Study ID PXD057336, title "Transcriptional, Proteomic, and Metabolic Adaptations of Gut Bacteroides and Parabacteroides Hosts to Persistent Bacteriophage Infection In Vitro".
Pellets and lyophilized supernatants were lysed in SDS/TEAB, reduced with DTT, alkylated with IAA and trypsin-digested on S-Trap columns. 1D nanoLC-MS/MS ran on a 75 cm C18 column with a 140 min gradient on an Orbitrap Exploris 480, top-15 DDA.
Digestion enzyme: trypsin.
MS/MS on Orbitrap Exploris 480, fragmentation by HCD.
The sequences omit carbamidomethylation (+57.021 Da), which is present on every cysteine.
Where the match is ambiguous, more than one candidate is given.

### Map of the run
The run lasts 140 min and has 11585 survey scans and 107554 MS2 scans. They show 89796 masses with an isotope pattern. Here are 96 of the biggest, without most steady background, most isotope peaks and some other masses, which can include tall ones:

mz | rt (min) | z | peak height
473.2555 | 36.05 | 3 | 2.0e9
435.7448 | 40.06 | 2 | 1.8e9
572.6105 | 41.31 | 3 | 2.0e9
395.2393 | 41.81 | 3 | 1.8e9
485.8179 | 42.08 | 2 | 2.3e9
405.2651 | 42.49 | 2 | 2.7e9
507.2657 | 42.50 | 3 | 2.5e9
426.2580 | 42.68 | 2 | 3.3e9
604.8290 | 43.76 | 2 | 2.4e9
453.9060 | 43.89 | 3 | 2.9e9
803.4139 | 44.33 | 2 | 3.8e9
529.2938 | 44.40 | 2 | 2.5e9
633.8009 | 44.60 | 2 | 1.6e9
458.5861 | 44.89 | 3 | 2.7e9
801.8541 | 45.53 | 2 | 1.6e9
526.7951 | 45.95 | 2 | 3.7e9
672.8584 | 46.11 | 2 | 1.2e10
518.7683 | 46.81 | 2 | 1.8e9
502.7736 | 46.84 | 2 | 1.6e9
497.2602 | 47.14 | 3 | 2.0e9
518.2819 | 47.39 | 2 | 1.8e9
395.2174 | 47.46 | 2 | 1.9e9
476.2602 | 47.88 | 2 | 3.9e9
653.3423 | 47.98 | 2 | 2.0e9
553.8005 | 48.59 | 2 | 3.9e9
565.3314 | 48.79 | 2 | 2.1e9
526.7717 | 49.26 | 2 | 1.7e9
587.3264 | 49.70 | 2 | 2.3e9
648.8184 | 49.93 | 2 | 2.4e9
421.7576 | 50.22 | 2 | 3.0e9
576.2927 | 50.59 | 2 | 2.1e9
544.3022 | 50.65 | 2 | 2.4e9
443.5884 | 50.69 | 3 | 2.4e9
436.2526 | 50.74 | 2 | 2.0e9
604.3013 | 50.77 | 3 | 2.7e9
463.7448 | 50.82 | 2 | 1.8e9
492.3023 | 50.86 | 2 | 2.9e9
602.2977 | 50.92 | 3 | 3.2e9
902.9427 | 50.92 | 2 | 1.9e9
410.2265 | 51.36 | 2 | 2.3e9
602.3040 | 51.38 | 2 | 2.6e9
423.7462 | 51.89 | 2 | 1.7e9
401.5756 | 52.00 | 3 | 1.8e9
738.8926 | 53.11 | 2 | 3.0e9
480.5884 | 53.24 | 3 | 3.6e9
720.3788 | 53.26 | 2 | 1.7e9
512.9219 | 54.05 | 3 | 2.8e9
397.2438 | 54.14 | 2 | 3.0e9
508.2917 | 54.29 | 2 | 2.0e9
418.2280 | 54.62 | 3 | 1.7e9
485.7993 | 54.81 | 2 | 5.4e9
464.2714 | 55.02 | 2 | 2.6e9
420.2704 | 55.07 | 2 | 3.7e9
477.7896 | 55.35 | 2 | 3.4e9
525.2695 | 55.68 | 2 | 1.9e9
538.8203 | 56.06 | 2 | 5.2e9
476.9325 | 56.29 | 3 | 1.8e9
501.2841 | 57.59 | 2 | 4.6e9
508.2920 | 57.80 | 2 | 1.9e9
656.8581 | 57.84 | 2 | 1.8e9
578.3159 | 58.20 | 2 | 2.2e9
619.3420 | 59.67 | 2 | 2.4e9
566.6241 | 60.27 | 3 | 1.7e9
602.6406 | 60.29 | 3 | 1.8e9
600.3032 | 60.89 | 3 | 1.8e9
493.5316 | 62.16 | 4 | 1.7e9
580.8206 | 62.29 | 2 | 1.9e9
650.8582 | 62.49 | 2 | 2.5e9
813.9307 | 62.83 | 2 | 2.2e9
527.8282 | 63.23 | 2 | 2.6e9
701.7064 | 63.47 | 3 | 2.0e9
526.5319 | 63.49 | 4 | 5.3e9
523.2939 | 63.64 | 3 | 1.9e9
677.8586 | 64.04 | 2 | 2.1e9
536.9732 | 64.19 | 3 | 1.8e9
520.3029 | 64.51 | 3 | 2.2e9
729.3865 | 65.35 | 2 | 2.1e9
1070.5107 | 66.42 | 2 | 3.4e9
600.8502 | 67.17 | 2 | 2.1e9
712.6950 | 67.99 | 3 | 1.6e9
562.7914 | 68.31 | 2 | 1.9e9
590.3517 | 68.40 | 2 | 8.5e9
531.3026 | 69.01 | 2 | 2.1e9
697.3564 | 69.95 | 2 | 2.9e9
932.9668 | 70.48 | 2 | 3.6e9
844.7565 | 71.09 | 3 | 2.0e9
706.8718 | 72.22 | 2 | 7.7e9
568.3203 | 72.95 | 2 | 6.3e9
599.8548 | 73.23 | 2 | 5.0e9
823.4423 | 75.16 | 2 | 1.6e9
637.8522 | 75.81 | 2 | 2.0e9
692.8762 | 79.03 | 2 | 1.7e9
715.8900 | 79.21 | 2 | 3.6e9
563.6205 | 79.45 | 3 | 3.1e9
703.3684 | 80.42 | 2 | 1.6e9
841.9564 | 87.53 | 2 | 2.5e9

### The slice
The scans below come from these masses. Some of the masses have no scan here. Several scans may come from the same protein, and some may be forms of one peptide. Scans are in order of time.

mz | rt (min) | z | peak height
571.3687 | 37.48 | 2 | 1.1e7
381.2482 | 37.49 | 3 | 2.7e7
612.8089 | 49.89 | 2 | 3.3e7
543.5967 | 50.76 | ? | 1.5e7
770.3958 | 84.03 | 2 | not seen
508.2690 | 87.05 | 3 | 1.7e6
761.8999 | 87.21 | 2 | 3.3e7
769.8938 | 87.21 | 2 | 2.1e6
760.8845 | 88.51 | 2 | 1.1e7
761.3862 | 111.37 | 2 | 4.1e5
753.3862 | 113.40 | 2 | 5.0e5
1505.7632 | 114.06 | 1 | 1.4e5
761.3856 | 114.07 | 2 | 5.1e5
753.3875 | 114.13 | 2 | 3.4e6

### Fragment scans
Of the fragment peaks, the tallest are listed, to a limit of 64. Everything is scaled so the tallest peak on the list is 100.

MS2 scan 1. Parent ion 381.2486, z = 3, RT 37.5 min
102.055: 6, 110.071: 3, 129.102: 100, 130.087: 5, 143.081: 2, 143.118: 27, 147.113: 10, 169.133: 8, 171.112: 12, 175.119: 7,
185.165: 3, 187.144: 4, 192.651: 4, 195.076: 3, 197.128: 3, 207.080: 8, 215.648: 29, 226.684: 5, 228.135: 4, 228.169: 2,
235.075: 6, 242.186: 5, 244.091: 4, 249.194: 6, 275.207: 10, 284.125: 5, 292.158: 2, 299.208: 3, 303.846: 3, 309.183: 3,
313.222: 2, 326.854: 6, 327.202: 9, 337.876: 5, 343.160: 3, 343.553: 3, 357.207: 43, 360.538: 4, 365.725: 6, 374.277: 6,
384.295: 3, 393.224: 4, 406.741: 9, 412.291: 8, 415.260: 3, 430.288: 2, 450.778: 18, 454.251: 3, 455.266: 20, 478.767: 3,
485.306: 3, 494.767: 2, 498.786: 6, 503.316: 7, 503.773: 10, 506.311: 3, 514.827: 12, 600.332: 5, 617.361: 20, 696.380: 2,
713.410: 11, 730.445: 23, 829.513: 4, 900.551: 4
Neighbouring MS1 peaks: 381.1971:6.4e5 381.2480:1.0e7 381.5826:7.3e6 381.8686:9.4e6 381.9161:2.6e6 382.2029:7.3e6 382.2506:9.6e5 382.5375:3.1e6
Shortlist:
  LKAVINEVKK, probability 0.99
Marked peaks: 147.113 y1+, 275.207 y2+, 374.277 y3+, 503.316 y4+, 617.361 y5+, 309.183 y5++, 730.445 y6+, 365.725 y6++, 829.513 y7+, 415.260 y7++, 900.551 y8+, 450.778 y8++, 514.827 y9++, 343.553 y9+++, 242.186 b2+, 313.222 b3+, 412.291 b4+, 129.102 y1-H2O+, 130.087 y1-NH3+, 485.306 y4-H2O+, 600.332 y5-NH3+, 506.311 y9-NH3++, 384.295 a4+, 299.208 int. KAV, 327.202 int. VIN, 343.160 int. NEV, 102.055 imm. E

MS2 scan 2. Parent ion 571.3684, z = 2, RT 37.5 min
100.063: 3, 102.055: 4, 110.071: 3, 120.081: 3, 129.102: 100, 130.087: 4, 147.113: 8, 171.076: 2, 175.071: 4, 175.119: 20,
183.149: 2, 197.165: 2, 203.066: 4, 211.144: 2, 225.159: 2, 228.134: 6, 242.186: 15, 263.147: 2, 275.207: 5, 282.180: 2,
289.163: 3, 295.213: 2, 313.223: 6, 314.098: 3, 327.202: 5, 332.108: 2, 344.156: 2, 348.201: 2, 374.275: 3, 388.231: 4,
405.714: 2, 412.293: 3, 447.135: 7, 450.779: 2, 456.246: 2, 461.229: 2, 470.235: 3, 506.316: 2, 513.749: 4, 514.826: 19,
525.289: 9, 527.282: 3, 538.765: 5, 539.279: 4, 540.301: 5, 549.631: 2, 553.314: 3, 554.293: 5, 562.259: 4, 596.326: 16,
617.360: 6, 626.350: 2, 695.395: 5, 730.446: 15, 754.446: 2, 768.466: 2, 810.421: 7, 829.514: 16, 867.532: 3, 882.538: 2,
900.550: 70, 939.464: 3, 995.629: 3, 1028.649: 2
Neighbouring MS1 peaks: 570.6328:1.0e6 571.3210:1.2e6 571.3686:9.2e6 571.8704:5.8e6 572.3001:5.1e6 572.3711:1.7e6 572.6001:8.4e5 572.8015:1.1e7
Same neutral mass as scan 1, at another charge and at about the same time. Recurring here: scan 1's y2+, y3+, y5+, y6+, y7+, y8+, y8++ and y9++.
Shortlist:
  LKAVINEVKK, probability 0.99
Marked peaks: 147.113 y1+, 275.207 y2+, 374.275 y3+, 617.360 y5+, 730.446 y6+, 829.514 y7+, 900.550 y8+, 450.779 y8++, 1028.649 y9+, 514.826 y9++, 242.186 b2+, 313.223 b3+, 412.293 b4+, 768.466 b7+, 867.532 b8+, 995.629 b9+, 129.102 y1-H2O+, 130.087 y1-NH3+, 882.538 y8-H2O+, 506.316 y9-NH3++, 225.159 b2-NH3+, 295.213 b3-H2O+, 228.134 int. IN, 327.202 int. VIN, 456.246 int. VINE, 102.055 imm. E

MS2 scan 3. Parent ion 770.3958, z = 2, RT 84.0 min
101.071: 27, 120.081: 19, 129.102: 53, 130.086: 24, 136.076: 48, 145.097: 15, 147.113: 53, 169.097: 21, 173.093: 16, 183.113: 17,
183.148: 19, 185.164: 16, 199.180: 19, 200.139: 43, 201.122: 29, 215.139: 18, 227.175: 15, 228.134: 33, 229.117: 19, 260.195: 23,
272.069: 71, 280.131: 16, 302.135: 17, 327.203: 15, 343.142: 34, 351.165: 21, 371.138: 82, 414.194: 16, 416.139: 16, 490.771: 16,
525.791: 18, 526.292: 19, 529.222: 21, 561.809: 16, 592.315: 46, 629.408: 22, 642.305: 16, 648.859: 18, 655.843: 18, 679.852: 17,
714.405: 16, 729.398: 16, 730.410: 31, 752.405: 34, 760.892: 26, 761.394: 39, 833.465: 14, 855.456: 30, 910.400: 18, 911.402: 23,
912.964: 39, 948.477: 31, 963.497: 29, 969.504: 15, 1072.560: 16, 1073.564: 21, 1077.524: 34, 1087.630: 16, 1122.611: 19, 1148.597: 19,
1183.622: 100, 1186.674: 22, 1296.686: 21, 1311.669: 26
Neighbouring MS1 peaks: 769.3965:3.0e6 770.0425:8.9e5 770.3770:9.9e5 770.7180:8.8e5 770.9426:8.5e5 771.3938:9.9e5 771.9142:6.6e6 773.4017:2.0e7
Shortlist:
  QVYSLDM[Oxidation]GALVAGAK isolated at M+1, probability 0.30
Marked peaks: 147.113 y1+, 629.408 y7+, 833.465 y9+, 948.477 y10+, 1148.597 y12+, 1311.669 y13+, 228.134 b2+, 910.400 b8+, 129.102 y1-H2O+, 130.086 y1-NH3+, 201.122 y2-NH3+, 101.071 a1+, 200.139 a2+, 760.892 parent-H2O++, 761.394 parent-NH3++, 136.076 imm. Y, 911.402 b8+ isotope

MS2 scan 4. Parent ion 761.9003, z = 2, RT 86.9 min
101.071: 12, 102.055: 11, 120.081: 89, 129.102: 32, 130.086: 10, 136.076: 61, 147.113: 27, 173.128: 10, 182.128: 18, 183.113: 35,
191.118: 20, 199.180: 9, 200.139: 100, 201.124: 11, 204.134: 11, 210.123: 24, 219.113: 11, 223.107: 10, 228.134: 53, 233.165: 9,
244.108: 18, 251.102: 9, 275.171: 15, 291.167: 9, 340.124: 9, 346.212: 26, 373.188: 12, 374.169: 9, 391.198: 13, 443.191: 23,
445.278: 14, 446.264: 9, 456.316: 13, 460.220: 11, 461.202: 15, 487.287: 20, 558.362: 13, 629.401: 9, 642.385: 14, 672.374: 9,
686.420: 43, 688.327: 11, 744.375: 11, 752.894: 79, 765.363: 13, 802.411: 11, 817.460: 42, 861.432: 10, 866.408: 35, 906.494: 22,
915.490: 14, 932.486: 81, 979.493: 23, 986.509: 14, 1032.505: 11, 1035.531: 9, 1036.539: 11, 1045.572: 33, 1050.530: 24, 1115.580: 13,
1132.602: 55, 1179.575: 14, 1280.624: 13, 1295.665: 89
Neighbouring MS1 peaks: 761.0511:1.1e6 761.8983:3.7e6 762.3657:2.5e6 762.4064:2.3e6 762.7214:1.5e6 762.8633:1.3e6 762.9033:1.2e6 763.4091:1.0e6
Shortlist:
  QVYSLDMGALVAGAK, probability 0.99
Marked peaks: 147.113 y1+, 275.171 y3+, 346.212 y4+, 445.278 y5+, 558.362 y6+, 629.401 y7+, 686.420 y8+, 817.460 y9+, 932.486 y10+, 1045.572 y11+, 1132.602 y12+, 1295.665 y13+, 228.134 b2+, 391.198 b3+, 129.102 y1-H2O+, 130.086 y1-NH3+, 201.124 y2-NH3+, 1115.580 y12-NH3+, 210.123 b2-H2O+, 373.188 b3-H2O+, 374.169 b3-NH3+, 460.220 b4-H2O+, 461.202 b4-NH3+, 688.327 b6-H2O+, 101.071 a1+, 200.139 a2+, 752.894 parent-H2O++, 223.107 int. YS-CO, 251.102 int. YS, 136.076 imm. Y
Likely also present: GWTEALTM[Oxidation]MPVGSK (2+, m/z 762.37): 244.108 b2+, 291.167 y3+, 487.287 y5+, 765.363 y7+, 866.408 y8+, 979.493 y9+, 1050.530 y10+, 1179.575 y11+, 1280.624 y12+

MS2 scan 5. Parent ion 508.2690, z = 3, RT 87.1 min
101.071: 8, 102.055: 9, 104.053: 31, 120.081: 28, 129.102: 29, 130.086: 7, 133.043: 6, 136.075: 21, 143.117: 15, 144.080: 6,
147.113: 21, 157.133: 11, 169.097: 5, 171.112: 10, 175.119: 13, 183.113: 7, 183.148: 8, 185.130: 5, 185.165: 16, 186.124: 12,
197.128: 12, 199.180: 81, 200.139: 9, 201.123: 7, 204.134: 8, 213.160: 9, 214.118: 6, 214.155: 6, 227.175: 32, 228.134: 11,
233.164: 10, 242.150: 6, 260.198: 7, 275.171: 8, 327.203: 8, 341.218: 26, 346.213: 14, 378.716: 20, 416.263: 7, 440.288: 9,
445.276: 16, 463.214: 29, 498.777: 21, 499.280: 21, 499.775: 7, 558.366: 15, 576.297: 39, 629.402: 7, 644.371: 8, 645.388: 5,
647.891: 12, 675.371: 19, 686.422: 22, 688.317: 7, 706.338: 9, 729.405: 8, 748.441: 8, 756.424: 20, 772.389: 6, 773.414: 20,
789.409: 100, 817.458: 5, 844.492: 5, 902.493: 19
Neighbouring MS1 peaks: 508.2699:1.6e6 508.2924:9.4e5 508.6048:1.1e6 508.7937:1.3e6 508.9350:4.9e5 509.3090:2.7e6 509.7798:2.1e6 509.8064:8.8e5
Same neutral mass as scan 4, at another charge and at about the same time. Recurring here: that scan's y1+, y3+, y4+, y5+, y6+, y7+, y8+ and y9+.
Shortlist:
  QVYSLDMGALVAGAK, probability 0.99
Marked peaks: 147.113 y1+, 275.171 y3+, 346.213 y4+, 445.276 y5+, 558.366 y6+, 629.402 y7+, 686.422 y8+, 817.458 y9+, 228.134 b2+, 706.338 b6+, 129.102 y1-H2O+, 130.086 y1-NH3+, 201.123 y2-NH3+, 688.317 b6-H2O+, 101.071 a1+, 200.139 a2+, 242.150 int. GAL, 104.053 imm. M, 136.075 imm. Y
Likely also present: IINVLGSDGK (2+, m/z 508.29): 204.134 y2+, 227.175 b2+, 341.218 b3+, 440.288 b4+, 463.214 y5+, 576.297 y6+, 675.371 y7+, 789.409 y8+, 902.493 y9+

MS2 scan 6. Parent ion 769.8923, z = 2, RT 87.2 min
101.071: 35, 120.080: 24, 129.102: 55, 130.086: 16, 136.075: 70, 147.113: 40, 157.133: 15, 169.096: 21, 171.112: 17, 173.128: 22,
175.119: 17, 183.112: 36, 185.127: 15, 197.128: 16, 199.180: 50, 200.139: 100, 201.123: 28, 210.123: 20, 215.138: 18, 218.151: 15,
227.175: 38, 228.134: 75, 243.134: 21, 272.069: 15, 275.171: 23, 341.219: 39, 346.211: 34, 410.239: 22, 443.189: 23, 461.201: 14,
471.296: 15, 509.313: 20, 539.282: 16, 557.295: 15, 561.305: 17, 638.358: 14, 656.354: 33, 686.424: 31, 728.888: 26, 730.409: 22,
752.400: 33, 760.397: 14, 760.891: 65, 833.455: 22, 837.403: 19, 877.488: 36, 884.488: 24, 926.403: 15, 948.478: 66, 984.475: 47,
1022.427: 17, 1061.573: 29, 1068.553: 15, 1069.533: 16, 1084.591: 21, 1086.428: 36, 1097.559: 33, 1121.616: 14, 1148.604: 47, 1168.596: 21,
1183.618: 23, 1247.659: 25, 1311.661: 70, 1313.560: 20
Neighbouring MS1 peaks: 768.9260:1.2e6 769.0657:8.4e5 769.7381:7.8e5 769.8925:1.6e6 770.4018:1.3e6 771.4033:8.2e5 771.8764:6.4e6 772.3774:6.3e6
Compared with scan 4, this peptide measures about 15.98 Da heavier. Shared peaks include that scan's b2+, y1+, y3+, y4+ and y8+. Moved by the same mass: that scan's y9+ to 833.455, y10+ to 948.478, y11+ to 1061.573, y12+ to 1148.604, y13+ to 1311.661.
Shortlist:
  QVYSLDM[Oxidation]GALVAGAK, probability 0.90
Marked peaks: 147.113 y1+, 218.151 y2+, 275.171 y3+, 346.211 y4+, 686.424 y8+, 833.455 y9+, 948.478 y10+, 1061.573 y11+, 1148.604 y12+, 1311.661 y13+, 228.134 b2+, 129.102 y1-H2O+, 130.086 y1-NH3+, 201.123 y2-NH3+, 884.488 y10-CH4SO+, 1247.659 y13-CH4SO+, 210.123 b2-H2O+, 461.201 b4-NH3+, 101.071 a1+, 200.139 a2+, 760.891 parent-H2O++, 157.133 int. AL-CO, 171.112 int. VA, 185.127 int. AL, 341.219 int. GALV, 136.075 imm. Y

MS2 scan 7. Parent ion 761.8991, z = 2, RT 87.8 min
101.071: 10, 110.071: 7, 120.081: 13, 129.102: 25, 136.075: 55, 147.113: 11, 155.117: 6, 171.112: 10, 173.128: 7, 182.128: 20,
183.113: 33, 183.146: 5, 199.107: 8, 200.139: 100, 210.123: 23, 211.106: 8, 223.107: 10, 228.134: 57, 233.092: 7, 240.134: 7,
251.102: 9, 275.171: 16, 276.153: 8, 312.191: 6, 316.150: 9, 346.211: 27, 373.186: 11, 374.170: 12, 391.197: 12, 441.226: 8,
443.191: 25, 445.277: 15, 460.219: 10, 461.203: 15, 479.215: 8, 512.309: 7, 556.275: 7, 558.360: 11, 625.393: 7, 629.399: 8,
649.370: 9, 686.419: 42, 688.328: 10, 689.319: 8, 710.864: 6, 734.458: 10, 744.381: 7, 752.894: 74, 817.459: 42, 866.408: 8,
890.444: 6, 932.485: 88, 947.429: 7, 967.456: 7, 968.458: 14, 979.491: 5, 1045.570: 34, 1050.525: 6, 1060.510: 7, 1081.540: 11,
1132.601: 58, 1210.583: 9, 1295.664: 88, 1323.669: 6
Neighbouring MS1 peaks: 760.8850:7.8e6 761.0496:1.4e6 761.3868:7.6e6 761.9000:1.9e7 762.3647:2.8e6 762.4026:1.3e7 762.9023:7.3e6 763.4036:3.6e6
The same neutral mass as scan 5, in a different charge state. Shared peaks include scan 5's y1+, y3+, y4+, y5+, y6+, y7+, y8+ and y9+.
Shortlist:
  QVYSLDMGALVAGAK, probability 0.99
Marked peaks: 147.113 y1+, 275.171 y3+, 346.211 y4+, 445.277 y5+, 558.360 y6+, 629.399 y7+, 686.419 y8+, 817.459 y9+, 932.485 y10+, 1045.570 y11+, 1132.601 y12+, 1295.664 y13+, 228.134 b2+, 391.197 b3+, 129.102 y1-H2O+, 210.123 b2-H2O+, 211.106 b2-NH3+, 373.186 b3-H2O+, 374.170 b3-NH3+, 460.219 b4-H2O+, 461.203 b4-NH3+, 688.328 b6-H2O+, 689.319 b6-NH3+, 947.429 b9-H2O+, 1060.510 b10-H2O+, 101.071 a1+, 200.139 a2+, 752.894 parent-H2O++, 171.112 int. VA, 223.107 int. YS-CO, 233.092 int. YS-H2O, 251.102 int. YS, 316.150 int. SLD, 479.215 int. YSLD, 136.075 imm. Y

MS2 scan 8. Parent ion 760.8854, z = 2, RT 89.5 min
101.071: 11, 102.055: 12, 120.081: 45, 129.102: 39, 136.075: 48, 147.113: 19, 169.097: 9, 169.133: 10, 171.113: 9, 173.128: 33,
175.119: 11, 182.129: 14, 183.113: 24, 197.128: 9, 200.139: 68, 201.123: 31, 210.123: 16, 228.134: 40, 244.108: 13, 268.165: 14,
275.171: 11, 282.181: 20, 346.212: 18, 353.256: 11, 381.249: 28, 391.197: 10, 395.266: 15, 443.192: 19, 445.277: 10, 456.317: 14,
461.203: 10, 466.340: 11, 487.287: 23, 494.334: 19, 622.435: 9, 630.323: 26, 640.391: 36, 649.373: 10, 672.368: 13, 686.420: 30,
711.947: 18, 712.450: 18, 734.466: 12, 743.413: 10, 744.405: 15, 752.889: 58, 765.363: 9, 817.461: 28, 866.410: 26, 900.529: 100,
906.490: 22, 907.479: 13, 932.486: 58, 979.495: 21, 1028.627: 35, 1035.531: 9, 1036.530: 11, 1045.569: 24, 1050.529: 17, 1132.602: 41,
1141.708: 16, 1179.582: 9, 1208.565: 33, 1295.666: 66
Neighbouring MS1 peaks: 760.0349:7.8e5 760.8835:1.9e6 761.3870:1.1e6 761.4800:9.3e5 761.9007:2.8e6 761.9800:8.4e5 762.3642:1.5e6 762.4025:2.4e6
Shortlist:
  QVYSLD[Dehydrated]M[Oxidation]GALVAGAK, probability 0.45
  QVYS[Dehydrated]LDM[Oxidation]GALVAGAK, probability 0.40
Marked peaks under the best match: 147.113 y1+, 275.171 y3+, 346.212 y4+, 445.277 y5+, 686.420 y8+, 228.134 b2+, 391.197 b3+, 129.102 y1-H2O+, 201.123 y2-NH3+, 210.123 b2-H2O+, 461.203 b4-NH3+, 101.071 a1+, 200.139 a2+, 136.075 imm. Y

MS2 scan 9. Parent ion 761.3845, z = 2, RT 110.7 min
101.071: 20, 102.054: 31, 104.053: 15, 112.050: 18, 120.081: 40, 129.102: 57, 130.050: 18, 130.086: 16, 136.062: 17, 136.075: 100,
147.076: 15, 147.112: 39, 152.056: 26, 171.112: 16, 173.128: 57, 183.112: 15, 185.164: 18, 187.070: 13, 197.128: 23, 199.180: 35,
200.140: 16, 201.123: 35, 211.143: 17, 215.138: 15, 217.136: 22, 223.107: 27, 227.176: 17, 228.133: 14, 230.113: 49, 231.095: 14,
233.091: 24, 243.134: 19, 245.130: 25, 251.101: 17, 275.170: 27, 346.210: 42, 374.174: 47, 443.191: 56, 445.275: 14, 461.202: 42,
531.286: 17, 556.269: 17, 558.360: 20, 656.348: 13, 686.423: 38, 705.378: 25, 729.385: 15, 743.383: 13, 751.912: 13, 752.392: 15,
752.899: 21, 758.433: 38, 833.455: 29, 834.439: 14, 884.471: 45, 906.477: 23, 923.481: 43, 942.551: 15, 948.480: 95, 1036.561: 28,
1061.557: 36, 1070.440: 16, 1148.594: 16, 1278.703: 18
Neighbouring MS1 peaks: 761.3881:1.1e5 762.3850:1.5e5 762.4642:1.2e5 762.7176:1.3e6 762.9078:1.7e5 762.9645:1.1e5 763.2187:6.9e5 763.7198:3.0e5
Compared with scan 6, this peptide measures about 17.02 Da lighter. Recurring here: that scan's y1+, y3+, y4+, y8+, y9+, y10+, y11+ and y12+.
Shortlist:
  [Gln->pyro-Glu]-QVYSLDM[Oxidation]GALVAGAK, probability 0.99
Marked peaks: 147.112 y1+, 275.170 y3+, 346.210 y4+, 445.275 y5+, 558.360 y6+, 686.423 y8+, 833.455 y9+, 948.480 y10+, 1061.557 y11+, 531.286 y11++, 1148.594 y12+, 374.174 b3+, 461.202 b4+, 129.102 y1-H2O+, 130.086 y1-NH3+, 200.140 y2-H2O+, 201.123 y2-NH3+, 443.191 b4-H2O+, 556.269 b5-H2O+, 183.112 a2+, 729.385 parent-CH4SO++, 171.112 int. VA, 223.107 int. YS-CO, 228.133 int. VAG, 233.091 int. YS-H2O, 251.101 int. YS, 101.071 imm. Q, 104.053 imm. M, 136.075 imm. Y

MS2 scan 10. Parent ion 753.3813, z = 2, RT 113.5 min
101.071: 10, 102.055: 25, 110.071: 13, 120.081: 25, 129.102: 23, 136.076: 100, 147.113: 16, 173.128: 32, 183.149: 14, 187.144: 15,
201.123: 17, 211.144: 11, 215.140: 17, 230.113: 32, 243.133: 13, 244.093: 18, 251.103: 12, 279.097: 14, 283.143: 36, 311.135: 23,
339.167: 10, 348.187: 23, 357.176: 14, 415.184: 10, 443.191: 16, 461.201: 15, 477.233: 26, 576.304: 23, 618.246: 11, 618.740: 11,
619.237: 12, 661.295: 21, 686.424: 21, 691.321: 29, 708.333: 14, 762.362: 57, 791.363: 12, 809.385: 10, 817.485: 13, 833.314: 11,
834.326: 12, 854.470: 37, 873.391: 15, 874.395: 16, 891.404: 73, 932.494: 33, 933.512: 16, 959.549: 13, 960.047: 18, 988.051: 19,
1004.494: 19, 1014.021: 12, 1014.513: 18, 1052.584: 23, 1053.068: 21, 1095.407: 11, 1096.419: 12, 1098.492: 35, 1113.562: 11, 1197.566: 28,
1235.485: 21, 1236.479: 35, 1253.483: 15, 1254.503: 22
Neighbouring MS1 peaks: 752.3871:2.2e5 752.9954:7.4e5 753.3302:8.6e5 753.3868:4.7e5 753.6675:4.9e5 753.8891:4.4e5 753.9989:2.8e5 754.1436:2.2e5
Compared with scan 9, the neutral mass is about 16.01 Da lighter. Shared peaks include scan 9's b4+, y1+ and y8+. Shifted by that mass: that scan's y10+ to 932.494.
Shortlist:
  [Gln->pyro-Glu]-QVYSLDMGALVAGAK, probability 0.90
Marked peaks: 147.113 y1+, 686.424 y8+, 932.494 y10+, 461.201 b4+, 129.102 y1-H2O+, 201.123 y2-NH3+, 443.191 b4-H2O+, 101.071 imm. Q, 136.076 imm. Y
Likely also present: YDTMHGQFDGTIEADVENSK (3+, m/z 753.00): 279.097 b2+, 348.187 y3+, 477.233 y4+, 691.321 y6+, 762.362 y7+, 891.404 y8+, 1004.494 y9+, 1253.483 b11+

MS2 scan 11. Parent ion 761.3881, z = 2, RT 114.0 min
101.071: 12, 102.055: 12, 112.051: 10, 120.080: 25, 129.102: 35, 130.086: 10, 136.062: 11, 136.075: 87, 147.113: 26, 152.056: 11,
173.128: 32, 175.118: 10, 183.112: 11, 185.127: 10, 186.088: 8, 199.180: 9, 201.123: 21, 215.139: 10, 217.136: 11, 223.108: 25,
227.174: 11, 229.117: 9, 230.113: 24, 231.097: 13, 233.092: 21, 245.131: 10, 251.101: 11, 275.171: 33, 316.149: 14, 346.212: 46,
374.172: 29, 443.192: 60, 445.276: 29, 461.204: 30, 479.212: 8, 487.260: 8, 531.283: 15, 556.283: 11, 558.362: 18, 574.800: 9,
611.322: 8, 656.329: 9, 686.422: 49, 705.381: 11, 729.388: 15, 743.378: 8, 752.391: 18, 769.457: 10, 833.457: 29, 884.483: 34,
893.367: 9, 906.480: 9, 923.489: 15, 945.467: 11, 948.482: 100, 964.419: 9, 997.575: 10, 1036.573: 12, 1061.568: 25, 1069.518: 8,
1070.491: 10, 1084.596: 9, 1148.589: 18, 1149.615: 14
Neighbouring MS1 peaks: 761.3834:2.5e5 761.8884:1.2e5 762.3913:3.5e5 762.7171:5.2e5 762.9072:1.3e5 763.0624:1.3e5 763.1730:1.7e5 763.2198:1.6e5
The same precursor as scan 9, but 3 min later. Shared peaks include scan 9's y5+, y6+, y8+, y9+, y10+, y11+, y11++ and y12+.
Shortlist:
  [Gln->pyro-Glu]-QVYSLDM[Oxidation]GALVAGAK, probability 0.99
Marked peaks: 147.113 y1+, 275.171 y3+, 346.212 y4+, 445.276 y5+, 558.362 y6+, 686.422 y8+, 833.457 y9+, 948.482 y10+, 1061.568 y11+, 531.283 y11++, 1148.589 y12+, 574.800 y12++, 656.329 y13++, 374.172 b3+, 461.204 b4+, 893.367 b8+, 964.419 b9+, 129.102 y1-H2O+, 130.086 y1-NH3+, 201.123 y2-NH3+, 769.457 y9-CH4SO+, 884.483 y10-CH4SO+, 1084.596 y12-CH4SO+, 443.192 b4-H2O+, 556.283 b5-H2O+, 183.112 a2+, 729.388 parent-CH4SO++, 752.391 parent-H2O++, 185.127 int. AL, 223.108 int. YS-CO, 229.117 int. LD, 233.092 int. YS-H2O, 251.101 int. YS, 316.149 int. SLD, 479.212 int. YSLD, 101.071 imm. Q, 136.075 imm. Y

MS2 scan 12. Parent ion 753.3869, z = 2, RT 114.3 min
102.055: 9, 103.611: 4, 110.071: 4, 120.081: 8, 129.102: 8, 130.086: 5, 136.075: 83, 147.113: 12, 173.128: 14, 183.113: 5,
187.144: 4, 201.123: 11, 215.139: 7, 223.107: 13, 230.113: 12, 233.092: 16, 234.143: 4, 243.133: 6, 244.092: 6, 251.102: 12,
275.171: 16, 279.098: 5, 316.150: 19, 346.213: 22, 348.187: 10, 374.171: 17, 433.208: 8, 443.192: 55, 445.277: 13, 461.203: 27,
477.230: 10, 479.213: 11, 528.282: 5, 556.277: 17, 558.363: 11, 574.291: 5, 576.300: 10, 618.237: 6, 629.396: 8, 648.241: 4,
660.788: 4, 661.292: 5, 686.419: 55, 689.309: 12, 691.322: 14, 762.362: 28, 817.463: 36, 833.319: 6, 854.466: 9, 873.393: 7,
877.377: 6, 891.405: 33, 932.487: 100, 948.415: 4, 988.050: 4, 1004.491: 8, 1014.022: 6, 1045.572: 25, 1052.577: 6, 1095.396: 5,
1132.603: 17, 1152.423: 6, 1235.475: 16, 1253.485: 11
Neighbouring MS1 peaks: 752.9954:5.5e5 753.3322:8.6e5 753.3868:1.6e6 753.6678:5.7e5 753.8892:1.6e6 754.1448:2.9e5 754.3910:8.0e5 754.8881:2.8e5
Same precursor as scan 10. Recurring here: that scan's b4+, y1+, y8+ and y10+.
Shortlist:
  [Gln->pyro-Glu]-QVYSLDMGALVAGAK, probability 0.99
Marked peaks: 147.113 y1+, 275.171 y3+, 445.277 y5+, 558.363 y6+, 629.396 y7+, 686.419 y8+, 817.463 y9+, 932.487 y10+, 1045.572 y11+, 1132.603 y12+, 374.171 b3+, 461.203 b4+, 574.291 b5+, 689.309 b6+, 877.377 b8+, 948.415 b9+, 129.102 y1-H2O+, 130.086 y1-NH3+, 201.123 y2-NH3+, 443.192 b4-H2O+, 556.277 b5-H2O+, 183.113 a2+, 433.208 a4+, 223.107 int. YS-CO, 233.092 int. YS-H2O, 251.102 int. YS, 316.150 int. SLD, 479.213 int. YSLD, 136.075 imm. Y
Likely also present: YDTMHGQFDGTIEADVENSK (3+, m/z 753.00): 234.143 y2+, 279.098 b2+, 348.187 y3+, 477.230 y4+, 576.300 y5+, 648.241 b5+, 691.322 y6+, 762.362 y7+, 891.405 y8+, 1004.491 y9+, 1253.485 b11+

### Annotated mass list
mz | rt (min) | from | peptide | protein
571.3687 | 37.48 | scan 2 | LKAVINEVKK | clpB
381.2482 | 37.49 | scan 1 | LKAVINEVKK | clpB
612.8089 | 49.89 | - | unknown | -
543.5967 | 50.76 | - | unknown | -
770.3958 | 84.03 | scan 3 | QVYSLDM[Oxidation]GALVAGAK isolated at M+1 (only a guess) | clpB, if the peptide is right
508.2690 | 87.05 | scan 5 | QVYSLDMGALVAGAK | clpB
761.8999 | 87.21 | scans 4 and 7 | QVYSLDMGALVAGAK | clpB
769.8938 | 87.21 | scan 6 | QVYSLDM[Oxidation]GALVAGAK | clpB
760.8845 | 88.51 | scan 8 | QVYSLD[Dehydrated]M[Oxidation]GALVAGAK (site uncertain) | clpB
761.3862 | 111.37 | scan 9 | [Gln->pyro-Glu]-QVYSLDM[Oxidation]GALVAGAK | clpB
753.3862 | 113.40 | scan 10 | [Gln->pyro-Glu]-QVYSLDMGALVAGAK | clpB
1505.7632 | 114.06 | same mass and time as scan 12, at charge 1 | [Gln->pyro-Glu]-QVYSLDMGALVAGAK | clpB
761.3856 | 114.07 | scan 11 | [Gln->pyro-Glu]-QVYSLDM[Oxidation]GALVAGAK | clpB
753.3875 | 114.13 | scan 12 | [Gln->pyro-Glu]-QVYSLDMGALVAGAK | clpB

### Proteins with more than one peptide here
- Scans 1, 2, 4, 5, 6, 7, 8, 9, 10, 11 and 12: 2 peptides of Chaperone protein ClpB (clpB, A0A3E4KXN7, Bacteroides intestinalis). These scans cover residues 234-248 and 257-266 of its 862 residues. Scan 3 may belong here too.